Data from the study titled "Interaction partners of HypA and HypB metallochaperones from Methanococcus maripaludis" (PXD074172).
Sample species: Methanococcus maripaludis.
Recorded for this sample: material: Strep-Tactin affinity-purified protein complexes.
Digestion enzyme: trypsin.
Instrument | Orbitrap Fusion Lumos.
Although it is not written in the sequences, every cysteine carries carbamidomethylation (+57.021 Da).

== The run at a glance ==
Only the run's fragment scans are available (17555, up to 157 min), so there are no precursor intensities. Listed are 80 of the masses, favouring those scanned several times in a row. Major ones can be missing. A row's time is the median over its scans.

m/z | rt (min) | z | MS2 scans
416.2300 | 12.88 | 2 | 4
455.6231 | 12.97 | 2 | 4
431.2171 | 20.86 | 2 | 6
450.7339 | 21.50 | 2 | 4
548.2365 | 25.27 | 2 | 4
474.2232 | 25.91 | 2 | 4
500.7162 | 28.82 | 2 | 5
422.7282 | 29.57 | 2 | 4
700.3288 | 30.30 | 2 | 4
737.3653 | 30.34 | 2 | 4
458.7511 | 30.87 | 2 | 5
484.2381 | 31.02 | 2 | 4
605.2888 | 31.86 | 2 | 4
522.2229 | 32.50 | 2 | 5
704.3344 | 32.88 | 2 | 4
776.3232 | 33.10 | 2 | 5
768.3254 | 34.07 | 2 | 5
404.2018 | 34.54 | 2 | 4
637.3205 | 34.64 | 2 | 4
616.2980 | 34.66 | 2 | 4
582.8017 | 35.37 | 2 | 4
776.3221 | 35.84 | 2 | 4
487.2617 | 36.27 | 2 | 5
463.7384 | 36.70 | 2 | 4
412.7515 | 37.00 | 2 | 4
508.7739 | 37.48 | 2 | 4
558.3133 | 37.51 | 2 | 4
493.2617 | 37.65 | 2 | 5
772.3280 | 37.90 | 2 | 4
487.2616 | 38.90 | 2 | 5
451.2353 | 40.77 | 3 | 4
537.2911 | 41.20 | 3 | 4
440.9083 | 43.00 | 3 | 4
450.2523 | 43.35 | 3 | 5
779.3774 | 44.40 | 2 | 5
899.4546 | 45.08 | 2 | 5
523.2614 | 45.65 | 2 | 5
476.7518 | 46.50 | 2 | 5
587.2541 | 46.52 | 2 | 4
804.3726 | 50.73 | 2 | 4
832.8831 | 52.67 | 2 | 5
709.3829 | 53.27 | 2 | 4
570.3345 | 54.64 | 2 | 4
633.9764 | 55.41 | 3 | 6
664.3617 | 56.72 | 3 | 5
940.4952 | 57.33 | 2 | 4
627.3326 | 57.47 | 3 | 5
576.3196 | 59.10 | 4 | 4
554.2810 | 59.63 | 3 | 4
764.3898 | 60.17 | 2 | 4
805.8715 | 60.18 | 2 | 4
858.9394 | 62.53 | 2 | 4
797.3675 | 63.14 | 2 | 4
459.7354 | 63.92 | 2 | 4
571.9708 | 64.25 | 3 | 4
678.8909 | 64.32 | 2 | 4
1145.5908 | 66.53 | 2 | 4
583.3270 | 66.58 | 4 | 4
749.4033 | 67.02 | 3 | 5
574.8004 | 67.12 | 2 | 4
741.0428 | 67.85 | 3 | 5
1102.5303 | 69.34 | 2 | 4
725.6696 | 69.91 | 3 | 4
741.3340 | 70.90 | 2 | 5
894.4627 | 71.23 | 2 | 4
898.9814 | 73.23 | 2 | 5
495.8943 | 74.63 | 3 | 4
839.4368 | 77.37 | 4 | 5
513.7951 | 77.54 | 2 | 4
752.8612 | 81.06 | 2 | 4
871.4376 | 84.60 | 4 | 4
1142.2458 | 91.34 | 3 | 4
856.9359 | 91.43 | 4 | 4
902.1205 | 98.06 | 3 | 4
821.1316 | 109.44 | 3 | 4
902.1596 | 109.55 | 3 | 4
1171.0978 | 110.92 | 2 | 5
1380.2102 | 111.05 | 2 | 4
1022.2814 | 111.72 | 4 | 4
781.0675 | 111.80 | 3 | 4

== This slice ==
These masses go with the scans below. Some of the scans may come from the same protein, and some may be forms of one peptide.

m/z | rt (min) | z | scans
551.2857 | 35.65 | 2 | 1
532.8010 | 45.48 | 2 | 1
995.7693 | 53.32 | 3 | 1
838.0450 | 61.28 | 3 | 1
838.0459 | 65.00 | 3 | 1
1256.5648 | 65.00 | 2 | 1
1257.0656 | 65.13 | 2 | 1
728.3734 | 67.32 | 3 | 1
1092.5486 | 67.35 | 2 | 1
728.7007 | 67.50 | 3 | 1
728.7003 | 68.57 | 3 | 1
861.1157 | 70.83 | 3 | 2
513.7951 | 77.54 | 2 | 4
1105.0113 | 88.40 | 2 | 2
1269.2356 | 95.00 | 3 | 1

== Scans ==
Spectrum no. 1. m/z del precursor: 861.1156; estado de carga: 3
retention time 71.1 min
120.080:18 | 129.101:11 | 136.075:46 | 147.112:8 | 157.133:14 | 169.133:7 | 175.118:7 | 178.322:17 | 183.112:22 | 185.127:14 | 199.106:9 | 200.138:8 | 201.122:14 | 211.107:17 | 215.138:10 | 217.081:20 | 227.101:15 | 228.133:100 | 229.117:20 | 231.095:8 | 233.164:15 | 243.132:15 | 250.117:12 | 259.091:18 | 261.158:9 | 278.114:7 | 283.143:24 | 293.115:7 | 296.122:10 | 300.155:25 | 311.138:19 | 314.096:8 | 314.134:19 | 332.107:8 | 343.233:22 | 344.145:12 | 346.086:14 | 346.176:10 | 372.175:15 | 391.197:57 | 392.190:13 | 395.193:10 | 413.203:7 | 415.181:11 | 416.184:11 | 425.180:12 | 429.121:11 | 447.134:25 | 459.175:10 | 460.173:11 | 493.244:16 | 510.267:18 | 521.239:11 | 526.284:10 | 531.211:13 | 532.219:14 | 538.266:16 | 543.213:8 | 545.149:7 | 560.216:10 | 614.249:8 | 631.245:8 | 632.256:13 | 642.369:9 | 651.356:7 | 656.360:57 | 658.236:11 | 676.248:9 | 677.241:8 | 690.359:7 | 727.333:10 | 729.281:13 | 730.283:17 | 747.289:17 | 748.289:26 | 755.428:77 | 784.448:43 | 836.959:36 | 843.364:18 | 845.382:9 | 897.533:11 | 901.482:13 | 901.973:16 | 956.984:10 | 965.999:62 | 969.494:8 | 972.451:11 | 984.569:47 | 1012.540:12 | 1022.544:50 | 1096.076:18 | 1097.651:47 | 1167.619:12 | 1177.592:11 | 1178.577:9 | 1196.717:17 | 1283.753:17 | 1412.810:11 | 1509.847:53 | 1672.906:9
Top candidate: LNYFIEEYPESVISIKPSEPVK
Estimated confidence: 0.99
Fragment ions: 228.133 [b2]; 755.428 [y14^2]; 965.999 [y17^2]; 391.197 [b3]; 656.360 [y6]; 1509.847 [y14]; 1022.544 [y18^2]; 984.569 [y9]; 1097.651 [y10]; 136.075 [imm Y]; 784.448 [y7]; 836.959 [y15^2]; 283.143 [internal-YF-28]; 343.233 [y3]; 183.112 [internal-IS-18]; 217.081 [internal-ES]; 314.134 [internal-PES]; 311.138 [internal-YF]; 259.091 [internal-EE]; 120.080 [imm F]; 1096.076 [y19^2]; 510.267 [a4]; 1283.753 [y12]; 1196.717 [y11]; 211.107 [b2-17]; 538.266 [b4]; 227.101 [internal-PE]; 372.175 [internal-IEE]; 233.164 [internal-FI-28]; 243.132 [internal-IE]; 201.122 [internal-IS]; 901.482 [y16^2]; 250.117 [internal-NY-28]; 425.180 [internal-NYF]; 129.101 [y1-18]; 521.239 [b4-17]; 897.533 [y8]; 215.138 [internal-IE-28]; 526.284 [internal-PESVI]; 296.122 [internal-PES-18]; 261.158 [internal-FI]; 199.106 [internal-PE-28]; 1672.906 [y15]; 147.112 [y1]; 200.138 [a2]; 231.095 [internal-EE-28]; 413.203 [internal-PESV]; 278.114 [internal-NY]; 293.115 [internal-EY]

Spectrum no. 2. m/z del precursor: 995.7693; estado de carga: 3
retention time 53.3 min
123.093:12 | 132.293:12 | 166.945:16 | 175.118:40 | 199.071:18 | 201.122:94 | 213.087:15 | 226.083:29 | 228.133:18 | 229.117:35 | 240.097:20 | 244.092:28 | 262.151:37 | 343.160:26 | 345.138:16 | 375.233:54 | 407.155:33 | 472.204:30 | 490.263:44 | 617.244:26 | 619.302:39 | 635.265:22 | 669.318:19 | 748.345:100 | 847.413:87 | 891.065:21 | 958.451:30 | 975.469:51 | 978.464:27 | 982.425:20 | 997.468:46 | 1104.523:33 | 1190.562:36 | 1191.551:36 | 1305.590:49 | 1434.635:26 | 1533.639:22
Top candidate: DINEYLEKDDSETENSQQVEEDISR
Estimated confidence: 0.99
Fragment ions: 748.345 [b6]; 201.122 [a2]; 847.413 [y7]; 375.233 [y3]; 975.469 [y8]; 490.263 [y4]; 175.118 [y1]; 619.302 [y5]; 262.151 [y2]; 1190.562 [y10]; 229.117 [b2]; 407.155 [internal-NEY]; 958.451 [y8-17]; 472.204 [b4]; 226.083 [internal-NE-18]; 244.092 [internal-NE]; 343.160 [b3]; 635.265 [b5]; 228.133 [internal-IN]; 345.138 [internal-TEN]

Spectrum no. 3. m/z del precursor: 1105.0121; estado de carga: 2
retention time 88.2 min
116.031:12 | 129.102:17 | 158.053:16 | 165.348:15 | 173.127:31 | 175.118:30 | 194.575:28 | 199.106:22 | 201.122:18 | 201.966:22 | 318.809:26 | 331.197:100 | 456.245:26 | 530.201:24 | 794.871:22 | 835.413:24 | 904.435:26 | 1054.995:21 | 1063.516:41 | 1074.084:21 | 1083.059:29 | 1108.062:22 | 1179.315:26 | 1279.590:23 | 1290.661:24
Top candidate: unassigned

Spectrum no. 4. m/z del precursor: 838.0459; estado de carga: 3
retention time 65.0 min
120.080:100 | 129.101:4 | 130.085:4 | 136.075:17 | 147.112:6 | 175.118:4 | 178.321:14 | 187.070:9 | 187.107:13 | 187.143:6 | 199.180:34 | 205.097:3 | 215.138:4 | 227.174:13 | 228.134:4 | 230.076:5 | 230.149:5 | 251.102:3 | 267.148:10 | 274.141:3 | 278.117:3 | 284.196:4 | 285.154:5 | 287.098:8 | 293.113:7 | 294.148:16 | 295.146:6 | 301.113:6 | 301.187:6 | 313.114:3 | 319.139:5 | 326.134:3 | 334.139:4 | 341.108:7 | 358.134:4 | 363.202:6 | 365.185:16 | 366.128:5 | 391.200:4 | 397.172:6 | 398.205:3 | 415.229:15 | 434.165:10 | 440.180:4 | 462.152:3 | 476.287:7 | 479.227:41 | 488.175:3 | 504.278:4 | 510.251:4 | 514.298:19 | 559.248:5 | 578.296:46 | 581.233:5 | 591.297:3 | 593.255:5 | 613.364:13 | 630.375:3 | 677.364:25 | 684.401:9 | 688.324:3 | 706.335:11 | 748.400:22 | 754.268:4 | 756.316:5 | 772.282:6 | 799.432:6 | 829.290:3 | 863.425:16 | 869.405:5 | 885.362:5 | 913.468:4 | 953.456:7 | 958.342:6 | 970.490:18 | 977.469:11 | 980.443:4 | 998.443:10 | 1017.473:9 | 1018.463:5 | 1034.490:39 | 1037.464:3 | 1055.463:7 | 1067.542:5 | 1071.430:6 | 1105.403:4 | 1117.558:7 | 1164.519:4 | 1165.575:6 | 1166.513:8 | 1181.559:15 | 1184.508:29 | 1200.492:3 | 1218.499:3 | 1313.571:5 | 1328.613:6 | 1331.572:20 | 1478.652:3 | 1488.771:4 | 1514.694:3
Top candidate: IIGGYSDYEGEFFGNDAVVNAM(ox)K
Estimated confidence: 0.99
Fragment ions: 120.080 [imm F]; 578.296 [y5]; 479.227 [y4]; 1034.490 [y10]; 199.180 [a2]; 1184.508 [b11]; 677.364 [y6]; 748.400 [y7]; 1331.572 [b12]; 514.298 [y5-64]; 970.490 [y10-64]; 136.075 [imm Y]; 294.148 [y2]; 365.185 [y3]; 863.425 [y8]; 415.229 [y4-64]; 1181.559 [y11]; 227.174 [b2]; 613.364 [y6-64]; 706.335 [b7]; 977.469 [y9]; 267.148 [internal-FF-28]; 434.165 [internal-FGND]; 998.443 [b9]; 1017.473 [y10-17]; 187.070 [internal-EG]; 684.401 [y7-64]; 287.098 [internal-GND]; 1055.463 [b10]; 1117.558 [y11-64]; 476.287 [a5]; 293.113 [internal-YE]; 295.146 [internal-FF]; 799.432 [y8-64]; 301.113 [internal-NDA]; 147.112 [y1]; 301.187 [y3-64]; 1328.613 [y12]; 366.128 [internal-YSD]; 1313.571 [b12-18]; 285.154 [internal-VNA]; 230.076 [internal-ND]; 869.405 [b8]; 230.149 [y2-64]; 319.139 [internal-FGN]; 129.101 [y1-18]; 913.468 [y9-64]; 130.085 [y1-17]; 228.134 [internal-IGG]; 980.443 [b9-18]; 284.196 [b3]; 358.134 [internal-GNDA]; 504.278 [b5]; 334.139 [internal-GEF]; 1478.652 [b13]; 688.324 [b7-18]; 205.097 [internal-FG]; 251.102 [internal-YS]; 1514.694 [y14]; 1037.464 [b10-18]

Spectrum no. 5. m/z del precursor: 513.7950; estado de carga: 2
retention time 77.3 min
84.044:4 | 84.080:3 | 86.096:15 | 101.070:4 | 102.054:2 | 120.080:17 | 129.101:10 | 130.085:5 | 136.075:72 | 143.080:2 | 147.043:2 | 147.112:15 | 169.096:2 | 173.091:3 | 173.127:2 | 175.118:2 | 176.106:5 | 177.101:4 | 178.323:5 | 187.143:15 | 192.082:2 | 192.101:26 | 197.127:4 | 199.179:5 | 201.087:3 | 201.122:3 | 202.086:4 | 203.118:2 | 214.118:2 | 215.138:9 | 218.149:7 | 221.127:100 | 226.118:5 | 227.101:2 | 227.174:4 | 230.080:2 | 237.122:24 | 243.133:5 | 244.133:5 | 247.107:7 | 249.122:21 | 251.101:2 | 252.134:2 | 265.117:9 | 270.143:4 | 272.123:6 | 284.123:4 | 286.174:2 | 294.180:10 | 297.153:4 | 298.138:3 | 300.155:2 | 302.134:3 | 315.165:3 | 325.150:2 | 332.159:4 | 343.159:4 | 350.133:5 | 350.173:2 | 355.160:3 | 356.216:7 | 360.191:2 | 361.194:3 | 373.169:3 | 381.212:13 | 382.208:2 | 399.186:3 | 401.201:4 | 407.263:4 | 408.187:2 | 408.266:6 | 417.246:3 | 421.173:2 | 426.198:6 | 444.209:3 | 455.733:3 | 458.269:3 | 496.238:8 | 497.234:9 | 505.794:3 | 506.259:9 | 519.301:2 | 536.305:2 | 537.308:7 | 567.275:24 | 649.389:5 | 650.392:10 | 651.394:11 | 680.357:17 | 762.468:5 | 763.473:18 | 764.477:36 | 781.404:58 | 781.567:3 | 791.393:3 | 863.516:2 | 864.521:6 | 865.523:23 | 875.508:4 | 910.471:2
Top candidate: YTLLELFK
Estimated confidence: 0.99
Fragment ions: 136.075 [imm Y]; 237.122 [a2]; 120.080 [imm F]; 86.096 [imm L/I]; 147.112 [y1]; 294.180 [y2]; 129.101 [y1-18]; 265.117 [b2]; 356.216 [internal-LLE]; 247.107 [b2-18]; 762.468 [y6]; 649.389 [y5]; 130.085 [y1-17]; 407.263 [y3]; 84.044 [imm E-18]; 84.080 [imm K-17]; 536.305 [y4]; 863.516 [y7]; 102.054 [imm E]; 360.191 [b3-18]

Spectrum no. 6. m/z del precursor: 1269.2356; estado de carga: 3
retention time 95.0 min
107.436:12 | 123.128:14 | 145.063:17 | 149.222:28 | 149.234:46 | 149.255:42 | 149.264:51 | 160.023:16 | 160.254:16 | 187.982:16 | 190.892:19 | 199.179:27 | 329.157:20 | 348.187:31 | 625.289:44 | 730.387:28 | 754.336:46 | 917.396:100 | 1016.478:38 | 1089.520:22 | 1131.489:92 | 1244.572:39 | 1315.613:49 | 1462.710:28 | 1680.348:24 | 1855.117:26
Top candidate: LIFGNNAFEM(ox)FNDIINEDNDFAIDVYEYNNSK selected as M+1
Estimated confidence: 0.90
Fragment ions: 917.396 [y7]; 1131.489 [y9]; 1315.613 [y11]; 754.336 [y6]; 625.289 [y5]; 1244.572 [y10]; 1016.478 [y8]; 348.187 [y3]; 730.387 [b7]; 199.179 [a2]

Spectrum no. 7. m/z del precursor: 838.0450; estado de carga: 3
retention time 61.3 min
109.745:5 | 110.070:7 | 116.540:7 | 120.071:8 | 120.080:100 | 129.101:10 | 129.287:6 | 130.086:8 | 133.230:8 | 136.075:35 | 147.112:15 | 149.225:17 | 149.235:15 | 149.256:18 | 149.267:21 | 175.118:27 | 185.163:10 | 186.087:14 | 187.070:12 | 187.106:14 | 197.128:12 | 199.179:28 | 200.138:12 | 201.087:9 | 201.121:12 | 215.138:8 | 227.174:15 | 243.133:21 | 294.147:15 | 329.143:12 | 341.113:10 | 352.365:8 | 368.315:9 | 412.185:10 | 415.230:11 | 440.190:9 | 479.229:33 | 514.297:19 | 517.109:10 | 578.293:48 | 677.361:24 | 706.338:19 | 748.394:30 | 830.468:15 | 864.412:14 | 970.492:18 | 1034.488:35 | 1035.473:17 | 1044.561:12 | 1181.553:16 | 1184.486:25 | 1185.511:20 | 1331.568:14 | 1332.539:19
Same precursor as scan 4, but 4 min earlier. The peaks in common include that scan's y1, y2, y4, y5, y6, y7, y10 and y11.
Top candidate: IIGGYSDYEGEFFGNDAVVNAM(ox)K
Estimated confidence: 0.90
Fragment ions: 120.080 [imm F]; 578.293 [y5]; 1034.488 [y10]; 136.075 [imm Y]; 479.229 [y4]; 748.394 [y7]; 199.179 [a2]; 677.361 [y6]; 706.338 [b7]; 514.297 [y5-64]; 970.492 [y10-64]; 1181.553 [y11]; 227.174 [b2]; 147.112 [y1]; 294.147 [y2]; 1331.568 [b12]; 186.087 [internal-NA]; 187.070 [internal-EG]; 415.230 [y4-64]; 129.101 [y1-18]; 130.086 [y1-17]

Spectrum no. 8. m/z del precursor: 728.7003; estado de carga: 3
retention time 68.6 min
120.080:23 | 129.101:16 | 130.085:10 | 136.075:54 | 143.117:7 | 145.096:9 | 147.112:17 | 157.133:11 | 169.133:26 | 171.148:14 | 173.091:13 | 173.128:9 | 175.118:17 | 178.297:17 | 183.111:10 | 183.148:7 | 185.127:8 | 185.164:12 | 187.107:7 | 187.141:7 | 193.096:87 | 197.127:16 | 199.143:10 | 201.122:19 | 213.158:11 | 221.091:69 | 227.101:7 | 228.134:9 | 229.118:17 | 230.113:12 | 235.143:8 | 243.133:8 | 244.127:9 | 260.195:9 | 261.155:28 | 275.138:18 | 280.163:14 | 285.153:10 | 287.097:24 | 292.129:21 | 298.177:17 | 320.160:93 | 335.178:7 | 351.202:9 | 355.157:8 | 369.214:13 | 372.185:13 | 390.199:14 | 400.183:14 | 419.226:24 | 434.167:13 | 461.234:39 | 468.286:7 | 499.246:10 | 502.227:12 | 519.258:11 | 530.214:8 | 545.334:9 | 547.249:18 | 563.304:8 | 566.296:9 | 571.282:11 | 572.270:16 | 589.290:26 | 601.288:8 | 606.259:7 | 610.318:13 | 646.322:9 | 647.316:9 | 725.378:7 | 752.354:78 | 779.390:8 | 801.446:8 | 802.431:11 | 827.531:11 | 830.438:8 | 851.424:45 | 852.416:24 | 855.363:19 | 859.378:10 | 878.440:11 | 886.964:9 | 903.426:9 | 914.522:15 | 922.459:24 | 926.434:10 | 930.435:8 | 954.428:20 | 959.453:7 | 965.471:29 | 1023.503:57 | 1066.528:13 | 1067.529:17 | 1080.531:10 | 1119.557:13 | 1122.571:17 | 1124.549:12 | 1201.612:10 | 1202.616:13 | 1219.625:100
Top candidate: GYVVFN(deam)GNLPVTAVYQAENK
Estimated confidence: 0.80
Next best: GYVVFNGN(deam)LPVTAVYQAENK (prob. 0.10)
Fragment ions, assuming the first: 1219.625 [y11]; 320.160 [b3]; 193.096 [a2]; 752.354 [y6]; 221.091 [b2]; 1023.503 [y9]; 136.075 [imm Y]; 851.424 [y7]; 461.234 [y4]; 965.471 [b9]; 261.155 [y2]; 169.133 [internal-PV-28]; 589.290 [y5]; 287.097 [internal-N(deam)GN]; 922.459 [y8]; 419.226 [b4]; 120.080 [imm F]; 292.129 [internal-YQ]; 201.122 [internal-VT]; 147.112 [y1]; 1122.571 [y10]; 298.177 [internal-PVT]; 197.127 [internal-PV]; 129.101 [y1-18]; 572.270 [y5-17]; 280.163 [internal-PVT-18]; 390.199 [y3]; 400.183 [internal-N(deam)GNL]; 171.148 [internal-VV-28]; 173.091 [internal-TA]; 1202.616 [y11-18 isotope]; 610.318 [y11^2]; 372.185 [y3-18]; 369.214 [internal-PVTA]; 434.167 [internal-FN(deam)GN]; 571.282 [y5-18]; 285.153 [internal-GNL]; 199.143 [internal-VV]; 183.111 [internal-VT-18]; 130.085 [y1-17]; 1201.612 [y11-18]; 244.127 [y2-17]; 566.296 [b5]; 228.134 [internal-NL]; 145.096 [internal-TA-28]; 173.128 [internal-VT-28]

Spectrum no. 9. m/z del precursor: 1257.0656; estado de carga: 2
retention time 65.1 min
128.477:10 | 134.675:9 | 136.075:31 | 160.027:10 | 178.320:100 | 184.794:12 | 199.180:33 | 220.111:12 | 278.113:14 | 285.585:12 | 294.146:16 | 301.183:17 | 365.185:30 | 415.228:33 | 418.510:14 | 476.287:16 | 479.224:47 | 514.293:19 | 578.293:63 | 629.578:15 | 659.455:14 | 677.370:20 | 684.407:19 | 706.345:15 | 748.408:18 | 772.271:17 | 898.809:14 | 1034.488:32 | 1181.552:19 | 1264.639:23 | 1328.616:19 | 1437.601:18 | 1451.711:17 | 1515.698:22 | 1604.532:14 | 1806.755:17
Top candidate: IIGGYSDYEGEFFGNDAVVNAM(ox)K selected as M+1
Estimated confidence: 0.90
Fragment ions: 578.293 [y5]; 479.224 [y4]; 199.180 [a2]; 415.228 [y4-64]; 1034.488 [y10]; 136.075 [imm Y]; 365.185 [y3]; 677.370 [y6]; 1181.552 [y11]; 1328.616 [y12]; 514.293 [y5-64]; 748.408 [y7]; 1806.755 [y16]; 301.183 [y3-64]; 294.146 [y2]; 706.345 [b7]; 278.113 [internal-GGY]

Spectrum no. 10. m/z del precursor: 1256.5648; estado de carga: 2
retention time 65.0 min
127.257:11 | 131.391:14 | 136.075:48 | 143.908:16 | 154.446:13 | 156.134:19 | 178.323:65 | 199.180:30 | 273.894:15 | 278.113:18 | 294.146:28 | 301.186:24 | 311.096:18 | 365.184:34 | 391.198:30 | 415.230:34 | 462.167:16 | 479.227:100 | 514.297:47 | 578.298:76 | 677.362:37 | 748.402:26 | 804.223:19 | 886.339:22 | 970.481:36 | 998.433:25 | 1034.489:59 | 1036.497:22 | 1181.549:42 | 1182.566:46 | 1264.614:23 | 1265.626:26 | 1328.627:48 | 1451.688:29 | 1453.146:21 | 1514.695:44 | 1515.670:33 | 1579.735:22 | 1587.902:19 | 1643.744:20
The same neutral mass as scan 4, at another charge and at about the same time. Shared peaks include that scan's y4, y5, y6, y7, y10, y11, y12 and y14.
Top candidate: IIGGYSDYEGEFFGNDAVVNAM(ox)K
Estimated confidence: 0.99
Fragment ions: 479.227 [y4]; 578.298 [y5]; 1034.489 [y10]; 1328.627 [y12]; 136.075 [imm Y]; 514.297 [y5-64]; 1514.695 [y14]; 1181.549 [y11]; 677.362 [y6]; 415.230 [y4-64]; 365.184 [y3]; 391.198 [internal-IGGY]; 199.180 [a2]; 294.146 [y2]; 748.402 [y7]; 998.433 [b9]; 301.186 [y3-64]; 1579.735 [y15-64]; 1643.744 [y15]; 278.113 [internal-GGY]

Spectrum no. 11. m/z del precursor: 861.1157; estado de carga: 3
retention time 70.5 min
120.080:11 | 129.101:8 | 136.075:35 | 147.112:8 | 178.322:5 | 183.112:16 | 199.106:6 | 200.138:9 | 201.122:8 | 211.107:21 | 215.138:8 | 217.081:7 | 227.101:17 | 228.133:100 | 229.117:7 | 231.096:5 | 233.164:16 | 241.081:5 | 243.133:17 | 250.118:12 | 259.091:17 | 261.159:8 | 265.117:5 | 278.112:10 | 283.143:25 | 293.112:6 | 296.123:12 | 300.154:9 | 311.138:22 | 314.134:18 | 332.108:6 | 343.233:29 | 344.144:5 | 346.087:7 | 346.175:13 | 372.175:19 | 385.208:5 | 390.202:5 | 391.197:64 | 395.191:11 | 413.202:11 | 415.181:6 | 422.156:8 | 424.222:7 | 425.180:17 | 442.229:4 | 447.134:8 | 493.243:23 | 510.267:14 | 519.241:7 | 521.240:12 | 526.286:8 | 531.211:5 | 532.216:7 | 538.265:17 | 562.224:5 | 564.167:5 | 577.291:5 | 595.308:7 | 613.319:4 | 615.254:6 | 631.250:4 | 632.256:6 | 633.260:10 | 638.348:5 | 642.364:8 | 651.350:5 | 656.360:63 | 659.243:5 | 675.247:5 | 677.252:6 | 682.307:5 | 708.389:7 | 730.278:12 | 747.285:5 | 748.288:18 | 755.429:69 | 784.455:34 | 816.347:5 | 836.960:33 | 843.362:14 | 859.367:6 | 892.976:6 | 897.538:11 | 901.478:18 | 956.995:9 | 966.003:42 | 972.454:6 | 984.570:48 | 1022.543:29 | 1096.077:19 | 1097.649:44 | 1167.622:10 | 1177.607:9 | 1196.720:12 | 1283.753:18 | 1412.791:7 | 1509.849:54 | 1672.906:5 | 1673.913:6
Same precursor as scan 1. Recurring here: scan 1's y14, y14^2, y15, y15^2, y16^2, y17^2, y18^2 and y19^2.
Top candidate: LNYFIEEYPESVISIKPSEPVK
Estimated confidence: 0.99
Fragment ions: 228.133 [b2]; 755.429 [y14^2]; 391.197 [b3]; 656.360 [y6]; 1509.849 [y14]; 984.570 [y9]; 1097.649 [y10]; 966.003 [y17^2]; 136.075 [imm Y]; 784.455 [y7]; 836.960 [y15^2]; 343.233 [y3]; 1022.543 [y18^2]; 283.143 [internal-YF-28]; 311.138 [internal-YF]; 211.107 [b2-17]; 1096.077 [y19^2]; 372.175 [internal-IEE]; 901.478 [y16^2]; 314.134 [internal-PES]; 1283.753 [y12]; 243.133 [internal-IE]; 227.101 [internal-PE]; 259.091 [internal-EE]; 425.180 [internal-NYF]; 538.265 [b4]; 183.112 [internal-IS-18]; 233.164 [internal-FI-28]; 510.267 [a4]; 1196.720 [y11]; 296.123 [internal-PES-18]; 250.118 [internal-NY-28]; 521.240 [b4-17]; 120.080 [imm F]; 413.202 [internal-PESV]; 897.538 [y8]; 278.112 [internal-NY]; 1177.607 [y20^2]; 956.995 [y17-18^2]; 200.138 [a2]; 526.286 [internal-PESVI]; 215.138 [internal-IE-28]; 147.112 [y1]; 261.159 [internal-FI]; 422.156 [internal-EEY]; 201.122 [internal-IS]; 129.101 [y1-18]; 217.081 [internal-ES]; 519.241 [internal-FIEE]; 1412.791 [y13]; 424.222 [internal-YFI]; 199.106 [internal-PE-28]; 1673.913 [y15 isotope]; 293.112 [internal-EY]; 390.202 [internal-FIE]; 265.117 [internal-EY-28]; 231.096 [internal-EE-28]; 1672.906 [y15]; 651.350 [b5]; 241.081 [internal-EE-18]; 638.348 [y6-18]; 613.319 [internal-PESVIS]; 442.229 [internal-KPSE]

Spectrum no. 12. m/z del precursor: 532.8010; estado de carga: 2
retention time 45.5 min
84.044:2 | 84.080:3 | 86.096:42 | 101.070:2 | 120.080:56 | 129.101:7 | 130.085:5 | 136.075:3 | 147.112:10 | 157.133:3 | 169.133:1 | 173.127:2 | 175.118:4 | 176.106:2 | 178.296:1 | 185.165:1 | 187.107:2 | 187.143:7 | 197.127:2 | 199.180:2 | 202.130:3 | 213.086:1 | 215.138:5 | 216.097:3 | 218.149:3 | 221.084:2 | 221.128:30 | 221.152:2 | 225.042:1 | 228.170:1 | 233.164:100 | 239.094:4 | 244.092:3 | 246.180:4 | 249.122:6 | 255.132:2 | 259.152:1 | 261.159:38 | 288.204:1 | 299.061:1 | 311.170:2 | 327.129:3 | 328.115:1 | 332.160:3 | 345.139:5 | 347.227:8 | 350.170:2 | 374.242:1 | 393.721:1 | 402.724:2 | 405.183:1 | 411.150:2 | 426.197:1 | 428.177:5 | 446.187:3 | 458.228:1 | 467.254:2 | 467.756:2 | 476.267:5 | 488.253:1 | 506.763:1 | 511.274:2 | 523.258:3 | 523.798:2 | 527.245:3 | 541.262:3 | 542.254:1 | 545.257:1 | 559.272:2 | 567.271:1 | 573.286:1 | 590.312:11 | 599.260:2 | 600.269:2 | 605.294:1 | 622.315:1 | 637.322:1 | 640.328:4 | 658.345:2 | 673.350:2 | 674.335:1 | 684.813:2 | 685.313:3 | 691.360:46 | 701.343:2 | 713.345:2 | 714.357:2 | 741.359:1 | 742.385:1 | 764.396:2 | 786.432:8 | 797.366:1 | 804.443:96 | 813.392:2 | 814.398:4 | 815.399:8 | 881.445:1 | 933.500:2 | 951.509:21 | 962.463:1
Top candidate: LFLTNETVK
Estimated confidence: 0.99
Fragment ions: 233.164 [a2]; 804.443 [y7]; 120.080 [imm F]; 691.360 [y6]; 86.096 [imm L/I]; 261.159 [b2]; 951.509 [y8]; 590.312 [y5]; 147.112 [y1]; 786.432 [y7-18]; 347.227 [y3]; 187.143 [internal-LT-28]; 129.101 [y1-18]; 476.267 [y4]; 130.085 [y1-17]; 345.139 [internal-TNE]; 215.138 [internal-LT]; 246.180 [y2]; 244.092 [internal-NE]; 216.097 [internal-TN]; 327.129 [internal-TNE-18]; 84.080 [imm K-17]; 446.187 [internal-TNET]; 933.500 [y8-18]; 701.343 [b6-17]; 673.350 [y6-18]; 402.724 [y7^2]; 467.756 [y8-18^2 isotope]; 467.254 [y8-18^2]; 523.798 [prec-18^2]; 84.044 [imm E-18]; 197.127 [internal-LT-18]; 674.335 [y6-17]; 573.286 [y5-17]; 374.242 [b3]; 228.170 [y2-18]; 393.721 [y7-18^2]

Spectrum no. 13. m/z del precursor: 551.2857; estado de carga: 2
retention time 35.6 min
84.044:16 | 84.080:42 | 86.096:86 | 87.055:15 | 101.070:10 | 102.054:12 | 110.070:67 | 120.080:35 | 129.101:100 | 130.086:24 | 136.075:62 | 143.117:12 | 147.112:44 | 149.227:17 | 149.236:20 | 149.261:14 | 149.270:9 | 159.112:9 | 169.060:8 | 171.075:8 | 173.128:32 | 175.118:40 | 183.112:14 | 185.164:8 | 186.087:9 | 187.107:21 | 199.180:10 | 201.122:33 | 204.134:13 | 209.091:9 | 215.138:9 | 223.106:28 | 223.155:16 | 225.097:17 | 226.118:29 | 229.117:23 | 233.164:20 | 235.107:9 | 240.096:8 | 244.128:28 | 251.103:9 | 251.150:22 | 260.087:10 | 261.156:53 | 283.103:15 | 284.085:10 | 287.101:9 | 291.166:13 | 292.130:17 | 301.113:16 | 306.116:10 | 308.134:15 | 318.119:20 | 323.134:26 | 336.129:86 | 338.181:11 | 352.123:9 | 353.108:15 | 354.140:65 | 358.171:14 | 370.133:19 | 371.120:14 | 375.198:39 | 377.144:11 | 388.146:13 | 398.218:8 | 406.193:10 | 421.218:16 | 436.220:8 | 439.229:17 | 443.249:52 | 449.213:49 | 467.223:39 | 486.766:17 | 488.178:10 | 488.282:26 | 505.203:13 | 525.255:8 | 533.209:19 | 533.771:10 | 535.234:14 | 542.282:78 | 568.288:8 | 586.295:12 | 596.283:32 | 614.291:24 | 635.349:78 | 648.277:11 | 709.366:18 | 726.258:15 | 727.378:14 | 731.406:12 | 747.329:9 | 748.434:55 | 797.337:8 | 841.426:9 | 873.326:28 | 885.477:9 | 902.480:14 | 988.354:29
Top candidate: ESHLFLNNK
Estimated confidence: 0.99
Fragment ions: 129.101 [y1-18]; 336.129 [b3-18]; 86.096 [imm L/I]; 542.282 [prec-18^2]; 635.349 [y5]; 110.070 [imm H]; 354.140 [b3]; 748.434 [y6]; 261.156 [y2]; 443.249 [y7^2]; 449.213 [b4-18]; 147.112 [y1]; 84.080 [imm K-17]; 467.223 [b4]; 375.198 [y3]; 120.080 [imm F]; 596.283 [b5-18]; 244.128 [y2-17]; 488.282 [y4]; 130.086 [y1-17]; 614.291 [b5]; 251.150 [internal-HL]; 709.366 [b6-18]; 439.229 [a4]; 486.766 [y8^2]; 225.097 [internal-SH]; 223.155 [internal-HL-28]; 84.044 [imm E-18]; 87.055 [imm N]; 358.171 [y3-17]; 727.378 [b6]; 731.406 [y6-17]; 102.054 [a1]; 586.295 [a5]; 338.181 [internal-SHL]; 841.426 [b7]; 398.218 [internal-HLF]

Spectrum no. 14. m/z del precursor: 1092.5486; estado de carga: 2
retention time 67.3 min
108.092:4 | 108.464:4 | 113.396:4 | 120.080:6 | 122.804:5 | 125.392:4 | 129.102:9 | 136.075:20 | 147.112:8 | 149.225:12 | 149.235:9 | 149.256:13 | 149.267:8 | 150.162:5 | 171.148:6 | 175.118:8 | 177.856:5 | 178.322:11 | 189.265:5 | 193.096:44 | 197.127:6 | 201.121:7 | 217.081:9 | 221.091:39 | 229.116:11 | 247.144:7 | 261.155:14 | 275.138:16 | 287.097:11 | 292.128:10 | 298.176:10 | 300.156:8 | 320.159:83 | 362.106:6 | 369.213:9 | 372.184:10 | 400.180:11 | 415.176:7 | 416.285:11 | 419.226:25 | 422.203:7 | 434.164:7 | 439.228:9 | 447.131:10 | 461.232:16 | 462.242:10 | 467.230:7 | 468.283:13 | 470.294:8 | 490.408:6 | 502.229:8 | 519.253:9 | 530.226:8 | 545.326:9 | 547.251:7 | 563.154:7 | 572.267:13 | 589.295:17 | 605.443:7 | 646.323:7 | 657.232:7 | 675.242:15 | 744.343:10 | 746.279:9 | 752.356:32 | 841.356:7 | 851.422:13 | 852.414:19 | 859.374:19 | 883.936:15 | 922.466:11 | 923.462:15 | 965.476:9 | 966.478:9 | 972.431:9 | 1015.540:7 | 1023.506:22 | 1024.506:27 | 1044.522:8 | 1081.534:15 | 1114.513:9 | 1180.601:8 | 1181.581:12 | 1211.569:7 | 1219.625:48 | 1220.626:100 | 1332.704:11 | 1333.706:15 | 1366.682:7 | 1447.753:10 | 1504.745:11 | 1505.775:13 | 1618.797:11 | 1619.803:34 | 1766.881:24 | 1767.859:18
Top candidate: GYVVFNGN(deam)LPVTAVYQAENK
Estimated confidence: 0.60
Next best: GYVVFN(deam)GNLPVTAVYQAENK (prob. 0.35)
Fragment ions, assuming the first: 320.159 [b3]; 1219.625 [y11]; 193.096 [a2]; 221.091 [b2]; 752.356 [y6]; 1024.506 [y9 isotope]; 419.226 [b4]; 1023.506 [y9]; 136.075 [imm Y]; 589.295 [y5]; 461.232 [y4]; 1333.706 [y12 isotope]; 261.155 [y2]; 851.422 [y7]; 468.283 [internal-PVTAV]; 572.267 [y5-17]; 287.097 [internal-NGN(deam)]; 1504.745 [y14]; 1618.797 [y15]; 922.466 [y8]; 1332.704 [y12]; 400.180 [internal-NGN(deam)L]; 1447.753 [y13]; 298.176 [internal-PVT]; 372.184 [y3-18]; 369.213 [internal-PVTA]; 129.102 [y1-18]; 966.478 [b9 isotope]; 965.476 [b9]; 147.112 [y1]; 1044.522 [b10-18]; 434.164 [internal-FNGN(deam)]; 120.080 [imm F]

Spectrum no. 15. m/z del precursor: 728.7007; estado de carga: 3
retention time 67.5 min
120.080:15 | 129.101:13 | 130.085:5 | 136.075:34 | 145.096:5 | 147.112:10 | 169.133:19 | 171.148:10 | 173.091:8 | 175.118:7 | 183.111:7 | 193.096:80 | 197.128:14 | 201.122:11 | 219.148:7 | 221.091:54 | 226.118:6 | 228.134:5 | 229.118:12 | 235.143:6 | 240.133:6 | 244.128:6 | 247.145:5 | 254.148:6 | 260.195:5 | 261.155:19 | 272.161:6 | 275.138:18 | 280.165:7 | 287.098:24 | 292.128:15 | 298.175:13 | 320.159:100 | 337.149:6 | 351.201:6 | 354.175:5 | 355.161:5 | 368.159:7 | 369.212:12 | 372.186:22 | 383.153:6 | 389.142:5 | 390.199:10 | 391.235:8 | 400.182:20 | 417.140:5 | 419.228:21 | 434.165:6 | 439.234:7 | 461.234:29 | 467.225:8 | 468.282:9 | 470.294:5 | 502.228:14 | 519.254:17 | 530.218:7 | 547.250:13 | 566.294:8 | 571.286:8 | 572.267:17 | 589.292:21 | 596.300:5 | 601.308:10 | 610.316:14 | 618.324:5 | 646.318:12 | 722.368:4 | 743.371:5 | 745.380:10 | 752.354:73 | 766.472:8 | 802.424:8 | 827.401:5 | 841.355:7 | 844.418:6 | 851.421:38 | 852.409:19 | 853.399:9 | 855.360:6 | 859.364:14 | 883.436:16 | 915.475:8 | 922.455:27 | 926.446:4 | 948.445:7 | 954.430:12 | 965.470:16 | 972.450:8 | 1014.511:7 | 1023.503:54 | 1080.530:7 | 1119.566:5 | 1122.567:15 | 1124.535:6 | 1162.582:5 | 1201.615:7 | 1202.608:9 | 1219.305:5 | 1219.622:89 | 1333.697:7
Top candidate: GYVVFN(deam)GNLPVTAVYQAENK
Estimated confidence: 0.90
Next best: GYVVFNGN(deam)LPVTAVYQAENK (prob. 0.05)
Fragment ions, assuming the first: 320.159 [b3]; 1219.622 [y11]; 193.096 [a2]; 752.354 [y6]; 1023.503 [y9]; 221.091 [b2]; 851.421 [y7]; 136.075 [imm Y]; 461.234 [y4]; 922.455 [y8]; 287.098 [internal-N(deam)GN]; 372.186 [y3-18]; 419.228 [b4]; 589.292 [y5]; 400.182 [internal-N(deam)GNL]; 169.133 [internal-PV-28]; 261.155 [y2]; 572.267 [y5-17]; 883.436 [y16^2]; 965.470 [b9]; 292.128 [internal-YQ]; 120.080 [imm F]; 1122.567 [y10]; 610.316 [y11^2]; 197.128 [internal-PV]; 298.175 [internal-PVT]; 129.101 [y1-18]; 369.212 [internal-PVTA]; 201.122 [internal-VT]; 601.308 [y11-18^2]; 147.112 [y1]; 390.199 [y3]; 1202.608 [y11-17]; 468.282 [internal-PVTAV]; 571.286 [y5-18]; 173.091 [internal-TA]; 391.235 [a4]; 566.294 [b5]; 280.165 [internal-PVT-18]; 219.148 [internal-VF-28]; 1201.615 [y11-18]; 948.445 [b9-17]; 183.111 [internal-VT-18]; 434.165 [internal-FN(deam)GN]; 244.128 [y2-17]; 272.161 [internal-VTA]; 254.148 [internal-VTA-18]; 130.085 [y1-17]; 228.134 [internal-NL]; 145.096 [internal-TA-28]; 247.145 [internal-VF]

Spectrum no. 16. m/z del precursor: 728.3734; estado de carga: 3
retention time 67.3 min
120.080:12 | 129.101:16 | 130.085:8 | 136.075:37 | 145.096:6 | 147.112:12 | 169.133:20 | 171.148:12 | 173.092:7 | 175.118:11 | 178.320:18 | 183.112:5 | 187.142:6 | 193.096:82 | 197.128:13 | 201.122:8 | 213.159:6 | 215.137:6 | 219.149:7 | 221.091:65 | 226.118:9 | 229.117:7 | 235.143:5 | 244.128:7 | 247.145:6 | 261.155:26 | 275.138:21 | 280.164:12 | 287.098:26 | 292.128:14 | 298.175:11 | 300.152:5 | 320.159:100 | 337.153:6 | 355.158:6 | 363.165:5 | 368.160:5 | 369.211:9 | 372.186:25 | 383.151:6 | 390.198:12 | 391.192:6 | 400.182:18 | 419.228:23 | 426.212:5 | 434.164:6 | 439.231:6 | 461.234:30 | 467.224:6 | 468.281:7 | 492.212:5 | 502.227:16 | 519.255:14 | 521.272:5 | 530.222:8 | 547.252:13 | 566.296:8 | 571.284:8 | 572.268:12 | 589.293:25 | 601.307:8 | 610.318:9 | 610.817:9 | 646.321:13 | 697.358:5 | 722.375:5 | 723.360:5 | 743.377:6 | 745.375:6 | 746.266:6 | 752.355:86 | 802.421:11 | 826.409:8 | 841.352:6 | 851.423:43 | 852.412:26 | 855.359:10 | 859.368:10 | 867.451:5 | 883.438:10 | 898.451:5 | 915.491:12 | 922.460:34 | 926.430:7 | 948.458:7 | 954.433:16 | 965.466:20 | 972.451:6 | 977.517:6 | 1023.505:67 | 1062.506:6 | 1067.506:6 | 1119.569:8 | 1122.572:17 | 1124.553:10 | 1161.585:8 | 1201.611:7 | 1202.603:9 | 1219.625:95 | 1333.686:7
Compared with scan 15, this peptide measures about 0.98 Da lighter. The peaks in common include that scan's y5, y6, y7, y8, y9, y10, y11 and y11^2.
Top candidate: GYVVFNGNLPVTAVYQAENK
Estimated confidence: 0.99
Fragment ions: 320.159 [b3]; 1219.625 [y11]; 752.355 [y6]; 193.096 [a2]; 1023.505 [y9]; 221.091 [b2]; 851.423 [y7]; 136.075 [imm Y]; 922.460 [y8]; 461.234 [y4]; 261.155 [y2]; 589.293 [y5]; 372.186 [y3-18]; 419.228 [b4]; 169.133 [internal-PV-28]; 1122.572 [y10]; 129.101 [y1-18]; 292.128 [internal-YQ]; 197.128 [internal-PV]; 390.198 [y3]; 280.164 [internal-PVT-18]; 147.112 [y1]; 120.080 [imm F]; 572.268 [y5-17]; 298.175 [internal-PVT]; 610.817 [y11^2 isotope]; 610.318 [y11^2]; 369.211 [internal-PVTA]; 1202.603 [y11-17]; 571.284 [y5-18]; 566.296 [b5]; 201.122 [internal-VT]; 130.085 [y1-17]; 601.307 [y11-18^2]; 468.281 [internal-PVTAV]; 244.128 [y2-17]; 173.092 [internal-TA]; 1201.611 [y11-18]; 219.149 [internal-VF-28]; 247.145 [internal-VF]; 145.096 [internal-TA-28]; 183.112 [internal-VT-18]; 426.212 [y7^2]; 363.165 [internal-YQA]; 722.375 [prec-18^3]

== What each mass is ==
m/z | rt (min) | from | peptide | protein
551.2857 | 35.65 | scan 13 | ESHLFLNNK | Uncharacterized protein (Q6LYK0)
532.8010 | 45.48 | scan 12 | LFLTNETVK | Uncharacterized protein (Q6LYK0)
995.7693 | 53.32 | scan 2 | DINEYLEKDDSETENSQQVEEDISR | Uncharacterized protein (Q6LYK0)
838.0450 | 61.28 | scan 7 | IIGGYSDYEGEFFGNDAVVNAM(ox)K | Uncharacterized protein (Q6LYK0)
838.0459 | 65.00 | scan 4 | IIGGYSDYEGEFFGNDAVVNAM(ox)K | Uncharacterized protein (Q6LYK0)
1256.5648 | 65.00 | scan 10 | IIGGYSDYEGEFFGNDAVVNAM(ox)K | Uncharacterized protein (Q6LYK0)
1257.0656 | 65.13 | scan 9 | IIGGYSDYEGEFFGNDAVVNAM(ox)K selected as M+1 | Uncharacterized protein (Q6LYK0)
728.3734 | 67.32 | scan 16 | GYVVFNGNLPVTAVYQAENK | Uncharacterized protein (Q6LYK0)
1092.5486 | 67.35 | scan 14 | GYVVFNGN(deam)LPVTAVYQAENK (site uncertain) | Uncharacterized protein (Q6LYK0)
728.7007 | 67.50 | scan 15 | GYVVFN(deam)GNLPVTAVYQAENK (site uncertain) | Uncharacterized protein (Q6LYK0)
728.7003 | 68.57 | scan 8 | GYVVFN(deam)GNLPVTAVYQAENK (uncertain) | Uncharacterized protein (Q6LYK0)
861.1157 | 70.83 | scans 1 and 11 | LNYFIEEYPESVISIKPSEPVK | Uncharacterized protein (Q6LYK0)
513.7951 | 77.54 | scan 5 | YTLLELFK | Uncharacterized protein (Q6LYK0)
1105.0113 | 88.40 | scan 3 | unlabelled | -
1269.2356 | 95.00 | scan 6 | LIFGNNAFEM(ox)FNDIINEDNDFAIDVYEYNNSK selected as M+1 | Uncharacterized protein (Q6LYK0)

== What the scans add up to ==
- Scans 1, 2, 4, 5, 6, 7, 8, 9, 10, 11, 12, 13, 14, 15 and 16: 8 peptides of Uncharacterized protein (MMP0991, Q6LYK0). These scans cover residues 42-50, 52-74, 102-110, 150-157, 166-239 and 256-280 of its 528 residues.